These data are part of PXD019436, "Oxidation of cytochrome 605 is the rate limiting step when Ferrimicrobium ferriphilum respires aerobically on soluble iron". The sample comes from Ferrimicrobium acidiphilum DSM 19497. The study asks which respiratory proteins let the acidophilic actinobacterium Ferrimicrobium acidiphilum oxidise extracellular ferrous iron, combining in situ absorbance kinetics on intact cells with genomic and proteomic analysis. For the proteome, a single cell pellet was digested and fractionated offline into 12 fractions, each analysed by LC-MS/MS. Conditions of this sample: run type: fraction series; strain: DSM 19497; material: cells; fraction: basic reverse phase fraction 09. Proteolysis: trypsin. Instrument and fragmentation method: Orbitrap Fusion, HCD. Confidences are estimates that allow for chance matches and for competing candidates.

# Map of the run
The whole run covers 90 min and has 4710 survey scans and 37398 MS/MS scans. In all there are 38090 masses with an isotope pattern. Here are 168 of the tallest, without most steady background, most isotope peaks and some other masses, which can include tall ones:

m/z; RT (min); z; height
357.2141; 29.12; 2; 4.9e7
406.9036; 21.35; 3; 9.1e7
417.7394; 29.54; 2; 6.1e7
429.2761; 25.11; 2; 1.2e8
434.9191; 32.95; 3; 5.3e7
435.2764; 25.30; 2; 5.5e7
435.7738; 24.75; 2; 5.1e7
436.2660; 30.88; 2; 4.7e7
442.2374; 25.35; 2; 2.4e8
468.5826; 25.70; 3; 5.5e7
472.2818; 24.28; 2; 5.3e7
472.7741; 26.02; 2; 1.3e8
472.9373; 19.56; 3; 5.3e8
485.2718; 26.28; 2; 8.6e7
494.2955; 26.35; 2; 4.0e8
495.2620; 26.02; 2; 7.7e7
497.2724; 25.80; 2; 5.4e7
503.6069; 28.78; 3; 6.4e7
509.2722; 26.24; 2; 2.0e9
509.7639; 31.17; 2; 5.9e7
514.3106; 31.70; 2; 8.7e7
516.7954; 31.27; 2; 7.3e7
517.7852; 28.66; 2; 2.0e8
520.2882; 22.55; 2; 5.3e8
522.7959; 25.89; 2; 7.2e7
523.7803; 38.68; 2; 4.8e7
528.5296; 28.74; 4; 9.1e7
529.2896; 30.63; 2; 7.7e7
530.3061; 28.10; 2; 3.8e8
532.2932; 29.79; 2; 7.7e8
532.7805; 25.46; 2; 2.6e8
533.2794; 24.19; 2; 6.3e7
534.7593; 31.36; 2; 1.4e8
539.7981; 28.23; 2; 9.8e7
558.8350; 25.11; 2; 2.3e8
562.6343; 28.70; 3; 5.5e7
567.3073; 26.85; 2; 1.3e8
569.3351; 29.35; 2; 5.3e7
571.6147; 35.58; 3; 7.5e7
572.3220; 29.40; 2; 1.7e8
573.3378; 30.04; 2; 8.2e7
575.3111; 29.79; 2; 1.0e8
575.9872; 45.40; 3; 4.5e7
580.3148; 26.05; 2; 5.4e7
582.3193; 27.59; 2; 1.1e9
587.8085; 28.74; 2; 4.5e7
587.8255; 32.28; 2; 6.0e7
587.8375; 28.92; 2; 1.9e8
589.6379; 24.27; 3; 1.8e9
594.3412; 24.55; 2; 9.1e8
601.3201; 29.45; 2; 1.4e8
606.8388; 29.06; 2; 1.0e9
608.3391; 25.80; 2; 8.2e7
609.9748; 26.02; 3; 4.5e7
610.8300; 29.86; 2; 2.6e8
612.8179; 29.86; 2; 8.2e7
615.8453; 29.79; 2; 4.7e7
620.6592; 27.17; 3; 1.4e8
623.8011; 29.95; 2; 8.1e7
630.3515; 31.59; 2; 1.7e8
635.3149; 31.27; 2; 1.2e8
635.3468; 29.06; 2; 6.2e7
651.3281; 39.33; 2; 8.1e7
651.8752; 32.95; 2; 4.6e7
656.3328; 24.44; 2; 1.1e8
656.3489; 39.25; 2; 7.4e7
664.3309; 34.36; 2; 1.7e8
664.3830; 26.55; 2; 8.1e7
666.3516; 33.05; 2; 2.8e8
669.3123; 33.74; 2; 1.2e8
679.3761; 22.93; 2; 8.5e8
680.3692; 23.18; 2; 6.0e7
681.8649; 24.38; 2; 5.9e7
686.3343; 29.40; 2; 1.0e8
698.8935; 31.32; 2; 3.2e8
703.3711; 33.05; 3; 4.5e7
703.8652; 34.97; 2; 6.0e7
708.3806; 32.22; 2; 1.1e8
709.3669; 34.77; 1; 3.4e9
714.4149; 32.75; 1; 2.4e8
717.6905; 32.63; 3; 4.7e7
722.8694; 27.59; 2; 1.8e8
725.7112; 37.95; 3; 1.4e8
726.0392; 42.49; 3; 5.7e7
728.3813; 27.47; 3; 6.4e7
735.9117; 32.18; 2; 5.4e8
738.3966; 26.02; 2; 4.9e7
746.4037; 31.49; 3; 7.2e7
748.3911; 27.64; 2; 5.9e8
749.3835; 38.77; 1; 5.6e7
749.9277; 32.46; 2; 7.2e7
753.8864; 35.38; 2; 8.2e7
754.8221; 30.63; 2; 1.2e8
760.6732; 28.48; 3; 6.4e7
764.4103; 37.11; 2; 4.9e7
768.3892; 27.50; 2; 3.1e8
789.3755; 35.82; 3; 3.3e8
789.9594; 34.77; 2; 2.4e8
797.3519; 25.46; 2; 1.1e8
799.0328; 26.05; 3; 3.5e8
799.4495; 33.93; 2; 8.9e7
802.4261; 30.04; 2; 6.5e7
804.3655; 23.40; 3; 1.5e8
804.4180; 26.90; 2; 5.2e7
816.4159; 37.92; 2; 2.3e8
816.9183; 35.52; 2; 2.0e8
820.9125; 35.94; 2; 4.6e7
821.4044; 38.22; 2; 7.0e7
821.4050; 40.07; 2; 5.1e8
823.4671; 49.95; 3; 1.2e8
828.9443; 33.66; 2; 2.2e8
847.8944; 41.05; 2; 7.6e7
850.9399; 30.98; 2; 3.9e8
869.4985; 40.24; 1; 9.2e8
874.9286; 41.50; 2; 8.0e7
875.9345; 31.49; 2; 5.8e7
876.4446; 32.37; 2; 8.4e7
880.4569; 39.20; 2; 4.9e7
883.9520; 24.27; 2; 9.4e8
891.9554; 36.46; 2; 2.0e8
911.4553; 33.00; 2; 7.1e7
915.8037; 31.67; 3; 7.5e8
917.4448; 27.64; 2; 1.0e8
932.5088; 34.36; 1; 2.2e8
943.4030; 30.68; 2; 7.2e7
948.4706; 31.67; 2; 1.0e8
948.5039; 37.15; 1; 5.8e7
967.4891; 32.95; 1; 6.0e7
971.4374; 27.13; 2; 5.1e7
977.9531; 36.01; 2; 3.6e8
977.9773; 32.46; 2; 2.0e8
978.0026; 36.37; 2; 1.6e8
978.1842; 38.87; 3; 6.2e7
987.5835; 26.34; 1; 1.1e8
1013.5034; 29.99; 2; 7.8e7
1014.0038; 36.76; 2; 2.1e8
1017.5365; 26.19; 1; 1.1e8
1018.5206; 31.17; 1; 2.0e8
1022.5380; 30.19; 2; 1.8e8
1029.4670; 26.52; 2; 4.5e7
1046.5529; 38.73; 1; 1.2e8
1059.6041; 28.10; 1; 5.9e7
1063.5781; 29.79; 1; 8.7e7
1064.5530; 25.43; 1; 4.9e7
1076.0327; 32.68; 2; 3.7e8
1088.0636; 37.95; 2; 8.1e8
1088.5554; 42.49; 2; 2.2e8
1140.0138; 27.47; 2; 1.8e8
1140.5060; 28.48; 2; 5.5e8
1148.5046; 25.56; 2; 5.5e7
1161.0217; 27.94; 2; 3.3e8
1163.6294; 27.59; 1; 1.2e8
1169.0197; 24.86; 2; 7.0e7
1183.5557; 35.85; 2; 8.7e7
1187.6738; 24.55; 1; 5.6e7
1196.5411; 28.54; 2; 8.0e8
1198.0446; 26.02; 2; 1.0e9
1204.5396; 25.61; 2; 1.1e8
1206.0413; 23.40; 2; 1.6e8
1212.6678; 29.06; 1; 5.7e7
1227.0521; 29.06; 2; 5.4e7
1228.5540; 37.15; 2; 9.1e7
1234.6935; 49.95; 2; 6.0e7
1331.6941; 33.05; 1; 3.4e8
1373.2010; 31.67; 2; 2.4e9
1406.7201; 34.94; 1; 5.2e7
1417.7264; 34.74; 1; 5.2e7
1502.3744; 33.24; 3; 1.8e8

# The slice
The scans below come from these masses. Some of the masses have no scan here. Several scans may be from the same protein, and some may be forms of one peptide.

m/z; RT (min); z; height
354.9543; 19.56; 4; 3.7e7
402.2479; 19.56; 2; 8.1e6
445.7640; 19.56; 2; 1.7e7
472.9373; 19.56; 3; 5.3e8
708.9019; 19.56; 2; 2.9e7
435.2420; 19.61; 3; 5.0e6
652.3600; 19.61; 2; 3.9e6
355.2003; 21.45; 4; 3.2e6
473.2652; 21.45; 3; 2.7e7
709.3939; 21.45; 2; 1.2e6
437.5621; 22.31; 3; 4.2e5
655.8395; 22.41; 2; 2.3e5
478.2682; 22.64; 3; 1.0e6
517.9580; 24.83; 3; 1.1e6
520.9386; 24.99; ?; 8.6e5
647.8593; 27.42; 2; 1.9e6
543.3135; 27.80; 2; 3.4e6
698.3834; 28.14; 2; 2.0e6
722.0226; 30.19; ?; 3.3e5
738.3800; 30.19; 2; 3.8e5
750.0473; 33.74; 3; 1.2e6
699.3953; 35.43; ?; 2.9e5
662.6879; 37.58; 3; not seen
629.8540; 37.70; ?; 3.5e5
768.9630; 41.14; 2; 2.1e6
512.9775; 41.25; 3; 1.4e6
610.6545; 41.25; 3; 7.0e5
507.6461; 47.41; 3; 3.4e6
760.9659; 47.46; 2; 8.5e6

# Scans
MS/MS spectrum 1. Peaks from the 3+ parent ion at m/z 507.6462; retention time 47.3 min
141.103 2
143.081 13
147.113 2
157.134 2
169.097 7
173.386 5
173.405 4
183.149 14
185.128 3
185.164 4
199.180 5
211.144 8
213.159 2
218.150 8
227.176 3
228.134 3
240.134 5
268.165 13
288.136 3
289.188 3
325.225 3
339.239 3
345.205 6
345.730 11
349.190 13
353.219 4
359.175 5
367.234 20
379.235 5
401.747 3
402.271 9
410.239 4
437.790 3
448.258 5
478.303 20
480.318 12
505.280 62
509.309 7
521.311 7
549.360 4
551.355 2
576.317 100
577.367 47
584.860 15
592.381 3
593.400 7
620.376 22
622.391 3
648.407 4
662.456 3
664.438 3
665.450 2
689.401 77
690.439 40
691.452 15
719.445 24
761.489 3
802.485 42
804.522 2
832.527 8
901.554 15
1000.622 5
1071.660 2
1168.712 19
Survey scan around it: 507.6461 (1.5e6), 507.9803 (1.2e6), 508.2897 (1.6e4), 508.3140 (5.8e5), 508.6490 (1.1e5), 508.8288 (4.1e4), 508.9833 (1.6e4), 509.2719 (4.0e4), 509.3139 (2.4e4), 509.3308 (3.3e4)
Rank 1: AAPIPAVVILAGVMAK, secure
Fragment assignments: 141.103 (int. AP-CO), 143.081 (b2), 147.113 (y1), 157.134 (int. LA-CO), 169.097 (int. AP), 183.149 (int. PI-CO), 185.128 (int. LA), 185.164 (int. VI-CO), 199.180 (int. IL-CO), 211.144 (int. PI), 213.159 (int. VI), 218.150 (y2), 227.176 (int. IL), 228.134 (int. AGV), 240.134 (b3), 268.165 (int. PAV), 288.136 (int. GVM), 325.225 (a4), 345.205 (y7^2+), 349.190 (y3), 353.219 (b4), 359.175 (int. AGVM), 367.234 (int. PAVV), 379.235 (int. APIP), 401.747 (y8^2+), 448.258 (y4), 478.303 (int. PIPAV), 480.318 (int. PAVVI), 505.280 (y5), 521.311 (b6), 576.317 (y6), 577.367 (int. PIPAVV), 584.860 (y12^2+), 592.381 (a7), 593.400 (int. PAVVIL), 620.376 (b7), 689.401 (y7), 691.452 (a8), 719.445 (b8), 802.485 (y8), 832.527 (b9), 901.554 (y9), 1000.622 (y10), 1071.660 (y11), 1168.712 (y12)

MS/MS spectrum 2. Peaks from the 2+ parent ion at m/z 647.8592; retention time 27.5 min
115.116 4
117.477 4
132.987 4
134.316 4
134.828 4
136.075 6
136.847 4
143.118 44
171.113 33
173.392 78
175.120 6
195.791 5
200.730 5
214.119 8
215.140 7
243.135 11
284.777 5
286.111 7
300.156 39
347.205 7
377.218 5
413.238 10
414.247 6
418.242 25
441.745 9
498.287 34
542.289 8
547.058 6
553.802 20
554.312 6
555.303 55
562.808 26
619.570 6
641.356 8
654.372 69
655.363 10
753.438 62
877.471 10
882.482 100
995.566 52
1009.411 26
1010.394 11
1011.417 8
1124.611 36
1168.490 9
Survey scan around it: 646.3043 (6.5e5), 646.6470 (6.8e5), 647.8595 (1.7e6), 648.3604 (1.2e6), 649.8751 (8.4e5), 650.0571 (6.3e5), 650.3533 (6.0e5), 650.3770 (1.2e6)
Rank 1: GIELEVVHAATR, secure
Fragment assignments: 143.118 (a2), 171.113 (b2), 175.120 (y1), 215.140 (int. IE-CO), 243.135 (int. IE), 300.156 (b3), 347.205 (y3), 377.218 (y7^2+), 413.238 (b4), 418.242 (y4), 441.745 (y8^2+), 498.287 (y9^2+), 542.289 (b5), 553.802 (y10-H2O^2+), 555.303 (y5), 562.808 (y10^2+), 641.356 (b6), 654.372 (y6), 753.438 (y7), 877.471 (b8), 882.482 (y8), 995.566 (y9), 1124.611 (y10)

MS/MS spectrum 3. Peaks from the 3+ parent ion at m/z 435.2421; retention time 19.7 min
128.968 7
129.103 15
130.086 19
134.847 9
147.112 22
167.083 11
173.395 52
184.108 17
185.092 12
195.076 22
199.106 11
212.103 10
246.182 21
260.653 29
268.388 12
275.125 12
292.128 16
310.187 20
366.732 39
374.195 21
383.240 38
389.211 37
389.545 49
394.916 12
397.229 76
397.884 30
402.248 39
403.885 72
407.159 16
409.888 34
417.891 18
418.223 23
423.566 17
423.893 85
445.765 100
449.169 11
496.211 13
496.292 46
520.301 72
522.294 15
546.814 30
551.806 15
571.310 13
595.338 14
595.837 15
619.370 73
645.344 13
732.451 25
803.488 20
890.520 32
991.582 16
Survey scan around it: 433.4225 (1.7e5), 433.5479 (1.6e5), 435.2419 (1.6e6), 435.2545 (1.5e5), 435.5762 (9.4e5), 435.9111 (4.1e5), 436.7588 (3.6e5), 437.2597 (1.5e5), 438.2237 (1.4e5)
Rank 1: NPTTSAIVHHVK, secure
Fragment assignments: 129.103 (y1-H2O), 130.086 (y1-NH3), 147.112 (y1), 184.108 (a2), 195.076 (b2-NH3), 199.106 (int. PT), 212.103 (b2), 246.182 (y2), 260.653 (y4^2+), 275.125 (int. HH), 310.187 (y5^2+), 366.732 (y6^2+), 374.195 (int. VHH), 383.240 (y3), 397.229 (y11^3+), 402.248 (y7^2+), 445.765 (y8^2+), 496.292 (y9^2+), 520.301 (y4), 546.814 (y10^2+), 571.310 (int. PTTSAI), 595.338 (y11^2+), 595.837 (y11^2+ 13C), 619.370 (y5), 732.451 (y6), 803.488 (y7), 890.520 (y8), 991.582 (y9)

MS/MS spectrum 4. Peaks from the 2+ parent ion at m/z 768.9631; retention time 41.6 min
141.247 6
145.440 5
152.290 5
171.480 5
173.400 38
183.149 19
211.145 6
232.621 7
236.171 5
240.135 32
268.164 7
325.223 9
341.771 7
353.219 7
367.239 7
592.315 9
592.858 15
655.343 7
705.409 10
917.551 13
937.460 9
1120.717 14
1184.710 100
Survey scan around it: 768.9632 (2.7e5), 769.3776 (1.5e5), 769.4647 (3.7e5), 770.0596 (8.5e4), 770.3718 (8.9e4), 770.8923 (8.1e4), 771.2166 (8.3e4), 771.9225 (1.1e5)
Against scan 1, the neutral mass is about 15.99 Da heavier. The peaks in common include scan 1's b3 and b4. Moved by the same mass, divided by the ion's charge: that scan's y6 to 592.315, y9 to 917.551, y12 to 1184.710, y12^2+ to 592.858.
Rank 1: AAPIPAVVILAGVM(ox)AK, probable
Fragment assignments: 183.149 (int. PI-CO), 211.145 (int. PI), 240.135 (b3), 268.164 (int. PAV), 325.223 (a4), 353.219 (b4), 592.315 (y6), 592.858 (y12^2+), 917.551 (y9), 1120.717 (y12-CH4SO), 1184.710 (y12)

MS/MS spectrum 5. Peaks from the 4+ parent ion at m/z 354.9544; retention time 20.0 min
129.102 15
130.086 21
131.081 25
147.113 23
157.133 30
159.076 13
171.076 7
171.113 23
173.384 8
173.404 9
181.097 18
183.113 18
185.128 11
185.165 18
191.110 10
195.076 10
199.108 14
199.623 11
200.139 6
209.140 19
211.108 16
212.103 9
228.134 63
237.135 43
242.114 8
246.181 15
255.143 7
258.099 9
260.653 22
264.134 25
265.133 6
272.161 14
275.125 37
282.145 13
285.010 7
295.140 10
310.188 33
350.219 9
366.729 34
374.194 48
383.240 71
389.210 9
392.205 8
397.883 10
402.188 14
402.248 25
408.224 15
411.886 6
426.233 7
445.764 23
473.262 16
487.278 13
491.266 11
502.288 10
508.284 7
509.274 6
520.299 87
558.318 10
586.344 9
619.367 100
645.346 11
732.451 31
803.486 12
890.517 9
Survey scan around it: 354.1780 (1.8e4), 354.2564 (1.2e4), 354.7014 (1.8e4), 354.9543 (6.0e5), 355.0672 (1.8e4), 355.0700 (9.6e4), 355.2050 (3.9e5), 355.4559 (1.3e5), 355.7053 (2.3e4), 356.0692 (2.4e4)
Compared with scan 3, this peptide measures about 113.08 Da heavier. Shared peaks include that scan's y5, y5^2+, y6, y6^2+, y7, y7^2+, y8 and y8^2+.
Rank 1: INPTTSAIVHHVK, secure
Fragment assignments: 129.102 (y1-H2O), 130.086 (y1-NH3), 131.081 (int. SA-CO), 147.113 (y1), 157.133 (int. AI-CO), 159.076 (int. SA), 171.113 (int. PT-CO), 181.097 (int. PT-H2O), 185.128 (int. AI), 199.108 (int. PT), 200.139 (a2), 209.140 (int. VH-CO), 211.108 (b2-NH3), 212.103 (int. NP), 228.134 (b2), 237.135 (int. VH), 246.181 (y2), 260.653 (y4^2+), 272.161 (int. SAI), 275.125 (int. HH), 310.188 (y5^2+), 350.219 (int. IVH), 366.729 (y6^2+), 374.194 (int. VHH), 383.240 (y3), 402.248 (y7^2+), 408.224 (b4-H2O), 426.233 (b4), 445.764 (y8^2+), 473.262 (int. VHHV), 487.278 (y9-H2O^2+), 502.288 (y4-H2O), 509.274 (b5-H2O), 520.299 (y4), 619.367 (y5), 732.451 (y6), 803.486 (y7), 890.517 (y8)

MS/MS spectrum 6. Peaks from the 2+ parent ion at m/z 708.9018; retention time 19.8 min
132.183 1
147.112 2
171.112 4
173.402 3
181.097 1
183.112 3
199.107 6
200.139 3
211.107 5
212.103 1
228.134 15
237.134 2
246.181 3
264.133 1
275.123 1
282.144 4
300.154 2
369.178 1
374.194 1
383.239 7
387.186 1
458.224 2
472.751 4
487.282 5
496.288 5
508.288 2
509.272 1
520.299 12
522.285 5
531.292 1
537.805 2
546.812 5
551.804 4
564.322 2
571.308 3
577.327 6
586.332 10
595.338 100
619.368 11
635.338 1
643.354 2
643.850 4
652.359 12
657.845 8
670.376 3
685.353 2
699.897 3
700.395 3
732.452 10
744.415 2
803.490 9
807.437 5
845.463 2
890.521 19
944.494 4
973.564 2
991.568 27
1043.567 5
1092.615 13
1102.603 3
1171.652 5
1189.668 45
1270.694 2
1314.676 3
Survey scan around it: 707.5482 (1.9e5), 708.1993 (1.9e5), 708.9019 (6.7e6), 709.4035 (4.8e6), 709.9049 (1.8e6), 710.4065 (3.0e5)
Same neutral mass as scan 5, at another charge and at about the same time. Recurring here: scan 5's y1, y2, y3, y4, y5, y6, y7 and y8.
Rank 1: INPTTSAIVHHVK, secure
Fragment assignments: 147.112 (y1), 171.112 (int. PT-CO), 181.097 (int. PT-H2O), 199.107 (int. PT), 200.139 (a2), 211.107 (b2-NH3), 212.103 (int. NP), 228.134 (b2), 237.134 (int. VH), 246.181 (y2), 275.123 (int. HH), 282.144 (int. PTT-H2O), 300.154 (int. PTT), 374.194 (int. VHH), 383.239 (y3), 387.186 (int. PTTS), 458.224 (int. PTTSA), 487.282 (y9-H2O^2+), 496.288 (y9^2+), 509.272 (b5-H2O), 520.299 (y4), 537.805 (y10-H2O^2+), 546.812 (y10^2+), 571.308 (int. PTTSAI), 586.332 (y11-H2O^2+), 595.338 (y11^2+), 619.368 (y5), 643.354 (y12-H2O^2+), 643.850 (y12-NH3^2+), 652.359 (y12^2+), 685.353 (b7), 699.897 (precursor-H2O^2+), 700.395 (precursor-NH3^2+), 732.452 (y6), 803.490 (y7), 890.521 (y8), 973.564 (y9-H2O), 991.568 (y9), 1092.615 (y10), 1171.652 (y11-H2O), 1189.668 (y11), 1270.694 (b12)

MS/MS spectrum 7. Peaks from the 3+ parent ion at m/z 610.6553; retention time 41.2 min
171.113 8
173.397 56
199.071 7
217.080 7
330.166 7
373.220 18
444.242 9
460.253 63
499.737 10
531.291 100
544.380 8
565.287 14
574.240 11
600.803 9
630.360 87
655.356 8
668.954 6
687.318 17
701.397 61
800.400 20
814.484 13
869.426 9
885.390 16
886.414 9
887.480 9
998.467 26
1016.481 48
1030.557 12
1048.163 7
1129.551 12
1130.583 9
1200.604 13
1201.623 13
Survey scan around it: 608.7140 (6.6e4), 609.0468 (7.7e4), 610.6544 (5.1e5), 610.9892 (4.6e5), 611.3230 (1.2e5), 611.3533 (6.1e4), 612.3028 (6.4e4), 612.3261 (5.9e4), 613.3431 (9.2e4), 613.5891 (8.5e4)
Rank 1: LTDEDLLSELAVASPTR, secure
Fragment assignments: 171.113 (int. AV), 199.071 (int. TD-H2O), 217.080 (int. TD), 330.166 (b3), 373.220 (y3), 460.253 (y4), 531.291 (y5), 574.240 (b5), 630.360 (y6), 687.318 (b6), 701.397 (y7), 800.400 (b7), 814.484 (y8), 869.426 (b8-H2O), 998.467 (b9-H2O), 1016.481 (b9), 1030.557 (y10), 1200.604 (b11)

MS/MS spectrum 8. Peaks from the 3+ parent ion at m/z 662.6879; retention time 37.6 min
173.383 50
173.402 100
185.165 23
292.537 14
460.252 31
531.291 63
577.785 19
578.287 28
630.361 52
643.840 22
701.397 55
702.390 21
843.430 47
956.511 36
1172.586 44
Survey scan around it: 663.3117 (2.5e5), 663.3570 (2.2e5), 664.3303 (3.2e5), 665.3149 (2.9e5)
Against scan 7, this peptide measures about 156.10 Da heavier. Recurring here: that scan's y4, y5, y6 and y7. Shifted by that mass: that scan's b6 to 843.430 (b7 here), b7 to 956.511 (b8 here), b9 to 1172.586 (b10 here).
Rank 1: RLTDEDLLSELAVASPTR, probable
Fragment assignments: 460.252 (y4), 531.291 (y5), 578.287 (b10-NH3^2+), 630.361 (y6), 701.397 (y7), 843.430 (b7), 956.511 (b8), 1172.586 (b10)

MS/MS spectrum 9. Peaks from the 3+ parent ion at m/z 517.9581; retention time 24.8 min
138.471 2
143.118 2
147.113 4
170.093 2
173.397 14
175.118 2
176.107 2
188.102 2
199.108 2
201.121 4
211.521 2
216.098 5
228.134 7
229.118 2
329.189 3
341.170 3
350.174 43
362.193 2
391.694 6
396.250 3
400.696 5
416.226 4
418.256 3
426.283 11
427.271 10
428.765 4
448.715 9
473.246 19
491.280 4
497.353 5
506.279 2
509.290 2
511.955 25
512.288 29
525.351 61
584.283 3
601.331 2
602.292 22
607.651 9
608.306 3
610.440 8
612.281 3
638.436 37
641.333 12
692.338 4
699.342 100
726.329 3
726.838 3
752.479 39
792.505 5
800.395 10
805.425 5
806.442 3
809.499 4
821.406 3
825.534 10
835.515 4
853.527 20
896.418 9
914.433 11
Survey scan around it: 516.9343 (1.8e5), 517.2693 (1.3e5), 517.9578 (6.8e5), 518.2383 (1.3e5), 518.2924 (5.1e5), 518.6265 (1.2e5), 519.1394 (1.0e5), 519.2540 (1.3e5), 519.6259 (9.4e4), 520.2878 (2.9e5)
Rank 1: RVGLVINTPEGSGPR, secure
Fragment assignments: 175.118 (y1), 188.102 (int. NT-CO), 199.108 (int. TP), 216.098 (int. NT), 228.134 (int. IN), 341.170 (y7-H2O^2+), 350.174 (y7^2+), 391.694 (y8-H2O^2+), 400.696 (y8^2+), 416.226 (y4), 426.283 (b4), 427.271 (b8^2+), 448.715 (y9-H2O^2+), 473.246 (y5), 497.353 (a5), 511.955 (precursor-H2O^3+), 512.288 (precursor-NH3^3+), 525.351 (b5), 584.283 (y6-H2O), 602.292 (y6), 610.440 (a6), 638.436 (b6), 699.342 (y7), 752.479 (b7), 800.395 (y8), 825.534 (a8), 835.515 (b8-H2O), 853.527 (b8), 896.418 (y9-H2O), 914.433 (y9)

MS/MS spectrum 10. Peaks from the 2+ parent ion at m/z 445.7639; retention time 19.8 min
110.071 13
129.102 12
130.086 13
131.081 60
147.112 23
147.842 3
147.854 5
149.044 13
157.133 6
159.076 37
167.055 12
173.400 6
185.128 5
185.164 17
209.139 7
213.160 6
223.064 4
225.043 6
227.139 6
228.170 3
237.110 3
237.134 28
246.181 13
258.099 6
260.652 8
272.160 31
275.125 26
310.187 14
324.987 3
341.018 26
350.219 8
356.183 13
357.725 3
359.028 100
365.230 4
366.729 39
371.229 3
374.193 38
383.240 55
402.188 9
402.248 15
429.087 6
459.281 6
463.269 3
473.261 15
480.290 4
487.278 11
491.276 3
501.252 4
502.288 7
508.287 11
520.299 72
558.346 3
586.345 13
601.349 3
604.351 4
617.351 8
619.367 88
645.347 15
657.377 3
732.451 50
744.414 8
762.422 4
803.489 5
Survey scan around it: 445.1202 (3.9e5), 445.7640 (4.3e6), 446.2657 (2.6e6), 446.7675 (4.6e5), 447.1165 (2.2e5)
Relative to scan 3, the neutral mass is about 413.19 Da lighter. The peaks in common include that scan's y4, y4^2+, y5, y5^2+, y6, y6^2+, y7 and y7^2+.
Rank 1: SAIVHHVK, secure
Fragment assignments: 110.071 (immonium H), 129.102 (y1-H2O), 130.086 (y1-NH3), 131.081 (a2), 147.112 (y1), 157.133 (int. AI-CO), 159.076 (b2), 185.128 (int. AI), 185.164 (int. IV-CO), 209.139 (int. VH-CO), 213.160 (int. IV), 228.170 (y2-H2O), 237.134 (int. VH), 246.181 (y2), 260.652 (y4^2+), 272.160 (b3), 275.125 (int. HH), 310.187 (y5^2+), 350.219 (int. IVH), 365.230 (y3-H2O), 366.729 (y6^2+), 371.229 (b4), 374.193 (int. VHH), 383.240 (y3), 402.248 (y7^2+), 473.261 (int. VHHV), 480.290 (a5), 487.278 (int. IVHH), 502.288 (y4-H2O), 508.287 (b5), 520.299 (y4), 617.351 (a6), 619.367 (y5), 645.347 (b6), 732.451 (y6), 744.414 (b7), 803.489 (y7)

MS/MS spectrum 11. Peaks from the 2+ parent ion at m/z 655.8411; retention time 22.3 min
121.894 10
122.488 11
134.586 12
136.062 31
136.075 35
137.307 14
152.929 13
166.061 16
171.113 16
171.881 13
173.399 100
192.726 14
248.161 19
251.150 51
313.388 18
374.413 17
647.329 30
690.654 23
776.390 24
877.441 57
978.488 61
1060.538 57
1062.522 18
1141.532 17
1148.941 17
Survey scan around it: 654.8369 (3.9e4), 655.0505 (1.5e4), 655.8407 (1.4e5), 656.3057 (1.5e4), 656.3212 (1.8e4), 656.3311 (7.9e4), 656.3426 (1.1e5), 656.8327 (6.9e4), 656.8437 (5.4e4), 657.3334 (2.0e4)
Rank 1: LHTSSYQFVTK, uncertain
Fragment assignments: 136.075 (immonium Y), 248.161 (y2), 251.150 (b2), 647.329 (precursor-NH3^2+), 1060.538 (y9)

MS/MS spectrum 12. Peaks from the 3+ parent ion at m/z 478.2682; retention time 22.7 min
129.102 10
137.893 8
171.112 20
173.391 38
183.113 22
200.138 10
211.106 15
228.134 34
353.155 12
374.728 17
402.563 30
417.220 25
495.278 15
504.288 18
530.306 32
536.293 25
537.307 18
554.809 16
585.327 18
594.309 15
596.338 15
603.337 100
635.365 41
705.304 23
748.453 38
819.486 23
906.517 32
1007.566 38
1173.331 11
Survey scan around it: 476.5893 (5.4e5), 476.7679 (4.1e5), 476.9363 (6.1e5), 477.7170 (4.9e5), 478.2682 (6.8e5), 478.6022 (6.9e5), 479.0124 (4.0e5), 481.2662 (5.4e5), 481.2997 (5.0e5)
Rank 1: INPTTSAIVH(ox)HVK, outside chance; or INPTTSAIVHH(ox)VK, outside chance
Fragment assignments, taking the likeliest candidate: 129.102 (y1-H2O), 200.138 (a2), 211.106 (b2-NH3), 228.134 (b2), 374.728 (y6^2+), 402.563 (y11^3+), 495.278 (y9-H2O^2+), 504.288 (y9^2+), 536.293 (y4), 554.809 (y10^2+), 594.309 (b11^2+), 603.337 (y11^2+), 635.365 (y5), 748.453 (y6), 819.486 (y7), 906.517 (y8), 1007.566 (y9)

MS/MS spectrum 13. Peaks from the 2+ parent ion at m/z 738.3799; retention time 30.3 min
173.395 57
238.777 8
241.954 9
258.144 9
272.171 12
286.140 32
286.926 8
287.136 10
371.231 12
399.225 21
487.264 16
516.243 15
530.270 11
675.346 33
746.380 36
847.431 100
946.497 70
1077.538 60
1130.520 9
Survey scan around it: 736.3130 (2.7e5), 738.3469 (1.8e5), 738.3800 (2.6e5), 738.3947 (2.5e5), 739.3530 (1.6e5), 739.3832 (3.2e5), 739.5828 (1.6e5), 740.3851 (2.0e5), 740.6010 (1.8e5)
Rank 1: GDLLMVTATSSQPR, secure
Fragment assignments: 258.144 (a3), 272.171 (y2), 286.140 (b3), 371.231 (a4), 399.225 (b4), 487.264 (y4), 530.270 (b5), 675.346 (y6), 746.380 (y7), 847.431 (y8), 946.497 (y9), 1077.538 (y10)

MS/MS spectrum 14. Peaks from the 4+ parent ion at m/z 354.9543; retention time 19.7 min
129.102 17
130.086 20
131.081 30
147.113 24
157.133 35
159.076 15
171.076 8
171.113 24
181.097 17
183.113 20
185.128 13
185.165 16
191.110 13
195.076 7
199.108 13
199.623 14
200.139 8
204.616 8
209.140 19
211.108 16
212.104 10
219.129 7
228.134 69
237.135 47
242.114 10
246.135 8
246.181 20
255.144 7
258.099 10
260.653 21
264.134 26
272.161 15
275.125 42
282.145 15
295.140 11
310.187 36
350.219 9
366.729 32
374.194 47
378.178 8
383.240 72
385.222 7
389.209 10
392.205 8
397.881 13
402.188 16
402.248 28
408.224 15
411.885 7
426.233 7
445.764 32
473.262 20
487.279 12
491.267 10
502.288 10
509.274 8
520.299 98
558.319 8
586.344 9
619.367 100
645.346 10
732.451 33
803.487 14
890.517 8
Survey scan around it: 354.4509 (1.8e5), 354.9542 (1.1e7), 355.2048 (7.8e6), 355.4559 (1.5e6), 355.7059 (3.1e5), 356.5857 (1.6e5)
Same precursor as scan 5 and at about the same time. Shared peaks include that scan's y5, y5^2+, y6, y6^2+, y7, y7^2+, y8 and y8^2+.
Rank 1: INPTTSAIVHHVK, secure
Fragment assignments: 129.102 (y1-H2O), 130.086 (y1-NH3), 131.081 (int. SA-CO), 147.113 (y1), 157.133 (int. AI-CO), 159.076 (int. SA), 171.113 (int. PT-CO), 181.097 (int. PT-H2O), 185.128 (int. AI), 199.108 (int. PT), 200.139 (a2), 209.140 (int. VH-CO), 211.108 (b2-NH3), 212.104 (int. NP), 228.134 (b2), 237.135 (int. VH), 246.181 (y2), 260.653 (y4^2+), 272.161 (int. SAI), 275.125 (int. HH), 310.187 (y5^2+), 350.219 (int. IVH), 366.729 (y6^2+), 374.194 (int. VHH), 383.240 (y3), 402.248 (y7^2+), 408.224 (b4-H2O), 426.233 (b4), 445.764 (y8^2+), 473.262 (int. VHHV), 487.279 (y9-H2O^2+), 502.288 (y4-H2O), 509.274 (b5-H2O), 520.299 (y4), 619.367 (y5), 732.451 (y6), 803.487 (y7), 890.517 (y8)

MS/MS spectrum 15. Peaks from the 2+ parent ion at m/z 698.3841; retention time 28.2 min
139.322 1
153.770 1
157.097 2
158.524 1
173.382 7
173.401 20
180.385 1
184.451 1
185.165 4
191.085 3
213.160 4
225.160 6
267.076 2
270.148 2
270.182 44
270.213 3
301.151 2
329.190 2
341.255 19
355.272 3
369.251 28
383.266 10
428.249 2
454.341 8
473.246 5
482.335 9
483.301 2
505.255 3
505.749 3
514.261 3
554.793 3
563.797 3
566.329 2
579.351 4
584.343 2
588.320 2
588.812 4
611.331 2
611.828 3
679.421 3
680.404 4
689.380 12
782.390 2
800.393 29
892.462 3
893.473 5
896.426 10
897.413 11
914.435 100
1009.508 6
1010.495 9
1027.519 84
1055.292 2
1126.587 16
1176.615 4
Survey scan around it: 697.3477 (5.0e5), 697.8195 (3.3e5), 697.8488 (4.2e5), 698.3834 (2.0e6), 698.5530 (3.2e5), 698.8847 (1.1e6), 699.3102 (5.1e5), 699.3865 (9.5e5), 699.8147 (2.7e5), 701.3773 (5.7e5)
Against scan 9, this peptide measures about 156.10 Da lighter. Recurring here: scan 9's y5, y8 and y9. Shifted by that mass: that scan's b4 to 270.182 (b3 here), b5 to 369.251 (b4 here), b6 to 482.335 (b5 here).
Rank 1: VGLVINTPEGSGPR, secure
Fragment assignments: 157.097 (b2), 185.165 (int. LV-CO), 213.160 (int. LV), 270.182 (b3), 329.190 (y3), 341.255 (a4), 369.251 (b4), 383.266 (int. GLVI), 428.249 (int. VINT), 454.341 (a5), 473.246 (y5), 482.335 (b5), 505.255 (y10-H2O^2+), 505.749 (y10-NH3^2+), 514.261 (y10^2+), 554.793 (y11-H2O^2+), 563.797 (y11^2+), 579.351 (b6-NH3), 611.331 (y12-H2O^2+), 611.828 (y12-NH3^2+), 679.421 (b7-H2O), 680.404 (b7-NH3), 689.380 (precursor-H2O^2+), 800.393 (y8), 896.426 (y9-H2O), 897.413 (y9-NH3), 914.435 (y9), 1009.508 (y10-H2O), 1010.495 (y10-NH3), 1027.519 (y10), 1126.587 (y11)

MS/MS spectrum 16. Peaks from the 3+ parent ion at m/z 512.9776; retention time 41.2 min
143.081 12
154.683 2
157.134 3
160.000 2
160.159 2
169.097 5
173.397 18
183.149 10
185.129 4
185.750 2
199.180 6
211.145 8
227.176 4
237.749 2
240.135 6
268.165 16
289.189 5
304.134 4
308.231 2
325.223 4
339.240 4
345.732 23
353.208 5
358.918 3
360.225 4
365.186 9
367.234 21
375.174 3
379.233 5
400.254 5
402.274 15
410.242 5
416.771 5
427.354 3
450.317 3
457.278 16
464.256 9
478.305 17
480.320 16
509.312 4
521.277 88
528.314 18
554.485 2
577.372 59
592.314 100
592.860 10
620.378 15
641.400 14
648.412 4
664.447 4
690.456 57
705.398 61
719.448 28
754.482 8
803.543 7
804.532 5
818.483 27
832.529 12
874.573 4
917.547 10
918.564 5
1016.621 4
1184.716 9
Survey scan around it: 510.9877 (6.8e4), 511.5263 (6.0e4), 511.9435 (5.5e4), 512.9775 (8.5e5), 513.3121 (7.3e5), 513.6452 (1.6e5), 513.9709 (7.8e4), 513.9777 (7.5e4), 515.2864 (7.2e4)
Same neutral mass as scan 4, in a different charge state and at about the same time. Recurring here: scan 4's b3, y6, y9, y12 and y12^2+.
Rank 1: AAPIPAVVILAGVM(ox)AK, secure
Fragment assignments: 143.081 (b2), 157.134 (int. LA-CO), 169.097 (int. AP), 183.149 (int. PI-CO), 185.129 (int. LA), 199.180 (int. IL-CO), 211.145 (int. PI), 227.176 (int. IL), 240.135 (b3), 268.165 (int. PAV), 304.134 (int. GVM(ox)), 353.208 (y7^2+), 365.186 (y3), 367.234 (int. PAVV), 379.233 (int. APIP), 400.254 (y4-CH4SO), 457.278 (y5-CH4SO), 464.256 (y4), 478.305 (int. PIPAV), 480.320 (int. PAVVI), 521.277 (y5), 528.314 (y6-CH4SO), 577.372 (int. PIPAVV), 592.314 (y6), 592.860 (y12^2+), 620.378 (b7), 641.400 (y7-CH4SO), 705.398 (y7), 719.448 (b8), 754.482 (y8-CH4SO), 804.532 (a9), 818.483 (y8), 832.529 (b9), 917.547 (y9), 1016.621 (y10), 1184.716 (y12)

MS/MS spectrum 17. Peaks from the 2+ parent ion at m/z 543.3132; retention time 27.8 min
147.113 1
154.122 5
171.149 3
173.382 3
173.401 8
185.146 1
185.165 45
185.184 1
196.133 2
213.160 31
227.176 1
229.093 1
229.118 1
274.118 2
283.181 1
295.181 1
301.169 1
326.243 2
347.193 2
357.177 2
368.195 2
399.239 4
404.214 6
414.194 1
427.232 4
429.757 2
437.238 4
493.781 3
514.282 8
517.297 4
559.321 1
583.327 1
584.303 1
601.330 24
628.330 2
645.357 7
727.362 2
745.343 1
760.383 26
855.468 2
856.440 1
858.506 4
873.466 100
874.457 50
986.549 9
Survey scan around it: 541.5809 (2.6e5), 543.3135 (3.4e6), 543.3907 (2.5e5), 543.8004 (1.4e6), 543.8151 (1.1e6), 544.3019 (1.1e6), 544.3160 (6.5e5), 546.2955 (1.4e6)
Rank 1: VILDQLGAEK, secure
Fragment assignments: 147.113 (y1), 185.165 (a2), 213.160 (b2), 227.176 (int. IL), 229.118 (int. LD), 326.243 (b3), 347.193 (y3), 357.177 (int. LDQ), 404.214 (y4), 437.238 (y8^2+), 493.781 (y9^2+), 517.297 (y5), 628.330 (y6-NH3), 645.357 (y6), 760.383 (y7), 856.440 (y8-NH3), 873.466 (y8), 986.549 (y9)

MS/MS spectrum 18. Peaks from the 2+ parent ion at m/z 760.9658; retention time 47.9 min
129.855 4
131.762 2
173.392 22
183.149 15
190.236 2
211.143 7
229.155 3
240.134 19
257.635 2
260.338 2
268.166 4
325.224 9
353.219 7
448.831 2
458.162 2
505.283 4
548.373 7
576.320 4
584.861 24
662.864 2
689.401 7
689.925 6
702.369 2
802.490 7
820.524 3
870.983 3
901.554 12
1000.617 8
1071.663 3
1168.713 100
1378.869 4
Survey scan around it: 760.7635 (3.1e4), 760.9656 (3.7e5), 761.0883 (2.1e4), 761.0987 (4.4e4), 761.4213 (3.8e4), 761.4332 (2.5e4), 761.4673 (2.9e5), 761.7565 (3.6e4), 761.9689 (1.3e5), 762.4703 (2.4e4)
The same neutral mass as scan 1, in a different charge state. The peaks in common include that scan's y6, y7, y8, y9, y10, y11, y12 and y12^2+.
Rank 1: AAPIPAVVILAGVMAK, secure
Fragment assignments: 183.149 (int. PI-CO), 211.143 (int. PI), 240.134 (b3), 268.166 (int. PAV), 325.224 (a4), 353.219 (b4), 505.283 (y5), 576.320 (y6), 584.861 (y12^2+), 689.401 (y7), 689.925 (y14^2+), 802.490 (y8), 901.554 (y9), 1000.617 (y10), 1071.663 (y11), 1168.713 (y12), 1378.869 (y14)

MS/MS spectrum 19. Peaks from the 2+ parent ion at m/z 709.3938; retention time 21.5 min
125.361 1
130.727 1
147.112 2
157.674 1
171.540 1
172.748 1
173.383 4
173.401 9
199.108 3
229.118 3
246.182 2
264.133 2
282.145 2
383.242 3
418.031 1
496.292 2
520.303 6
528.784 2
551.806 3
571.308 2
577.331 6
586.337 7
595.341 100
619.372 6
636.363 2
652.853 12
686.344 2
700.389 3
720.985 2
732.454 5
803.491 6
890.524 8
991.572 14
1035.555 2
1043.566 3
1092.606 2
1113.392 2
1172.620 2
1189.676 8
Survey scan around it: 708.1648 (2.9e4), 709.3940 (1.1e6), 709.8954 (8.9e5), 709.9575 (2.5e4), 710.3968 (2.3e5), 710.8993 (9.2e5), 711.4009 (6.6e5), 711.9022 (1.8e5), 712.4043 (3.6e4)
Compared with scan 6, the neutral mass is about 0.98 Da heavier. Shared peaks include scan 6's y6, y7, y8, y9, y9^2+, y10, y11 and y11^2+. Moved by the same mass, divided by the ion's charge: that scan's b2 to 229.118, b7 to 686.344, y12^2+ to 652.853.
Rank 1: IN(deam)PTTSAIVHHVK, secure
Fragment assignments: 147.112 (y1), 199.108 (int. PT), 229.118 (b2), 246.182 (y2), 383.242 (y3), 496.292 (y9^2+), 520.303 (y4), 571.308 (int. PTTSAI), 586.337 (y11-H2O^2+), 595.341 (y11^2+), 619.372 (y5), 652.853 (y12^2+), 686.344 (b7), 700.389 (precursor-H2O^2+), 732.454 (y6), 803.491 (y7), 890.524 (y8), 991.572 (y9), 1035.555 (b10), 1092.606 (y10), 1172.620 (b11), 1189.676 (y11)

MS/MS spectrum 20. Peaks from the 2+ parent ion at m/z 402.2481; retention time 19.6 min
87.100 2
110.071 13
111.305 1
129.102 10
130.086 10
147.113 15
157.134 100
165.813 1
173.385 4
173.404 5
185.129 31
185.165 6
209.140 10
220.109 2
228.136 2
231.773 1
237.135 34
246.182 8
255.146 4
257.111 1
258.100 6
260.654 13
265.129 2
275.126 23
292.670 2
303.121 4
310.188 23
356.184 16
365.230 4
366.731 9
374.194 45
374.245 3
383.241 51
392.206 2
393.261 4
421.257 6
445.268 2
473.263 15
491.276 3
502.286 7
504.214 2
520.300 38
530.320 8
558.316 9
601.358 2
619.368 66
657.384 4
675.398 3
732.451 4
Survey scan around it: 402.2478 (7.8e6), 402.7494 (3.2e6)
Against scan 10, this peptide measures about 87.03 Da lighter. The two peak together, so the shorter may have broken off the longer in the ion source. Shared peaks include that scan's y2, y3, y4, y4^2+, y5, y5^2+, y6 and y6^2+. Shifted by that mass: scan 10's b3 to 185.129 (b2 here), b5 to 421.257 (b4 here), b6 to 558.316 (b5 here), b7 to 657.384 (b6 here).
Rank 1: AIVHHVK, secure
Fragment assignments: 110.071 (immonium H), 129.102 (y1-H2O), 130.086 (y1-NH3), 147.113 (y1), 157.134 (a2), 185.129 (b2), 209.140 (int. VH-CO), 237.135 (int. VH), 246.182 (y2), 260.654 (y4^2+), 275.126 (int. HH), 310.188 (y5^2+), 365.230 (y3-H2O), 366.731 (y6^2+), 374.194 (int. VHH), 383.241 (y3), 393.261 (a4), 421.257 (b4), 473.263 (int. VHHV), 502.286 (y4-H2O), 520.300 (y4), 530.320 (a5), 558.316 (b5), 619.368 (y5), 657.384 (b6), 732.451 (y6)

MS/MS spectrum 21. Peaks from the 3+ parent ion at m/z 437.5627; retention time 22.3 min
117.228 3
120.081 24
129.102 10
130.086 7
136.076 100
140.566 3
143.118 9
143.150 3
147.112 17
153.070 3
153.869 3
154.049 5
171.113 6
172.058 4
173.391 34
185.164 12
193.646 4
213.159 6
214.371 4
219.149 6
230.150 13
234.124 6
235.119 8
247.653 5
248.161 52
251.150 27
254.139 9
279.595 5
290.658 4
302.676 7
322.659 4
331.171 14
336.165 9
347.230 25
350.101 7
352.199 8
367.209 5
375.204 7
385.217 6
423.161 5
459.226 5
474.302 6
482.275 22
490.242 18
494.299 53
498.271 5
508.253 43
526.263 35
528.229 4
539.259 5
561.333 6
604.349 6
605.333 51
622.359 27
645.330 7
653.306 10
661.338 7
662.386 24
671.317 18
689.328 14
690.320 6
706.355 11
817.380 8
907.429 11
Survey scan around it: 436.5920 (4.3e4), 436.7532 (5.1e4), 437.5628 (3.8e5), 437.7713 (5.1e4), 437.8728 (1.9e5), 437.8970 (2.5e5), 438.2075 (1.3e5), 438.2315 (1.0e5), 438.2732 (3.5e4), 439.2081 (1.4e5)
Rank 1: LHTSSYQFVTK, secure
Fragment assignments: 120.081 (immonium F), 129.102 (y1-H2O), 130.086 (y1-NH3), 136.076 (immonium Y), 147.112 (y1), 230.150 (y2-H2O), 247.653 (y4^2+), 248.161 (y2), 251.150 (b2), 302.676 (y5-H2O^2+), 336.165 (b6-H2O^2+), 347.230 (y3), 352.199 (b3), 375.204 (int. QFV), 494.299 (y4), 498.271 (a5), 508.253 (b5-H2O), 526.263 (b5), 604.349 (y5-H2O), 605.333 (y5-NH3), 622.359 (y5), 671.317 (b6-H2O), 689.328 (b6), 817.380 (b7)

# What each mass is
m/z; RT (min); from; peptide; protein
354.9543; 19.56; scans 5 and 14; INPTTSAIVHHVK; nuoM
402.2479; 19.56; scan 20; AIVHHVK; nuoM
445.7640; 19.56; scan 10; SAIVHHVK; nuoM
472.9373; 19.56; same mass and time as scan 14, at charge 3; INPTTSAIVHHVK; nuoM
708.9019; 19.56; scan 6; INPTTSAIVHHVK; nuoM
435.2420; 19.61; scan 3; NPTTSAIVHHVK; nuoM
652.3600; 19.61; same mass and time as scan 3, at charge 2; NPTTSAIVHHVK; nuoM
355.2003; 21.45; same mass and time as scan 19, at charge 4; IN(deam)PTTSAIVHHVK; nuoM
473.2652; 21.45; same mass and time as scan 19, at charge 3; IN(deam)PTTSAIVHHVK; nuoM
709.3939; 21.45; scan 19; IN(deam)PTTSAIVHHVK; nuoM
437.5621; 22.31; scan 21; LHTSSYQFVTK; nuoM
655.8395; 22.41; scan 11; LHTSSYQFVTK (uncertain); nuoM, if the peptide is right
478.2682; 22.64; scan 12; INPTTSAIVH(ox)HVK (only a guess); nuoM, if the peptide is right
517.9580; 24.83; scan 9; RVGLVINTPEGSGPR; carB
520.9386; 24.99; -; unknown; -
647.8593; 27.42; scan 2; GIELEVVHAATR; carB
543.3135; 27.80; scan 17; VILDQLGAEK; spoIIIE
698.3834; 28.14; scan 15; VGLVINTPEGSGPR; carB
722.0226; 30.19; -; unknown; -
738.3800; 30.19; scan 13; GDLLMVTATSSQPR; spoIIIE
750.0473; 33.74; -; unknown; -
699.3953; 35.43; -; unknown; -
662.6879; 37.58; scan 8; RLTDEDLLSELAVASPTR; carB
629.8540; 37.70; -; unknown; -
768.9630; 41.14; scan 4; AAPIPAVVILAGVM(ox)AK; nuoM
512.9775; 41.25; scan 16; AAPIPAVVILAGVM(ox)AK; nuoM
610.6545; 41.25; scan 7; LTDEDLLSELAVASPTR; carB
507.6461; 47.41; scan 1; AAPIPAVVILAGVMAK; nuoM
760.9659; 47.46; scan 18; AAPIPAVVILAGVMAK; nuoM

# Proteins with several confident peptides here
- Scans 1, 3, 4, 5, 6, 10, 14, 16, 18, 19, 20 and 21: 6 peptides of NADH-quinone oxidoreductase subunit M (nuoM, A0A0D8FWL1). These scans cover residues 55-65, 240-255 and 476-488 of its 511 residues. Scans 11 and 12 may belong here too.
- Scans 2, 7, 8, 9 and 15: 5 peptides of Carbamoyl phosphate synthase large chain (carB, A0A0D8FSU5). These scans cover residues 421-438, 449-460 and 1037-1051 of its 1100 residues.
- Scans 13 and 17: 2 peptides of DNA translocase SpoIIIE (spoIIIE, A0A0D8FYH9). These scans cover residues 618-627 and 632-645 of its 762 residues.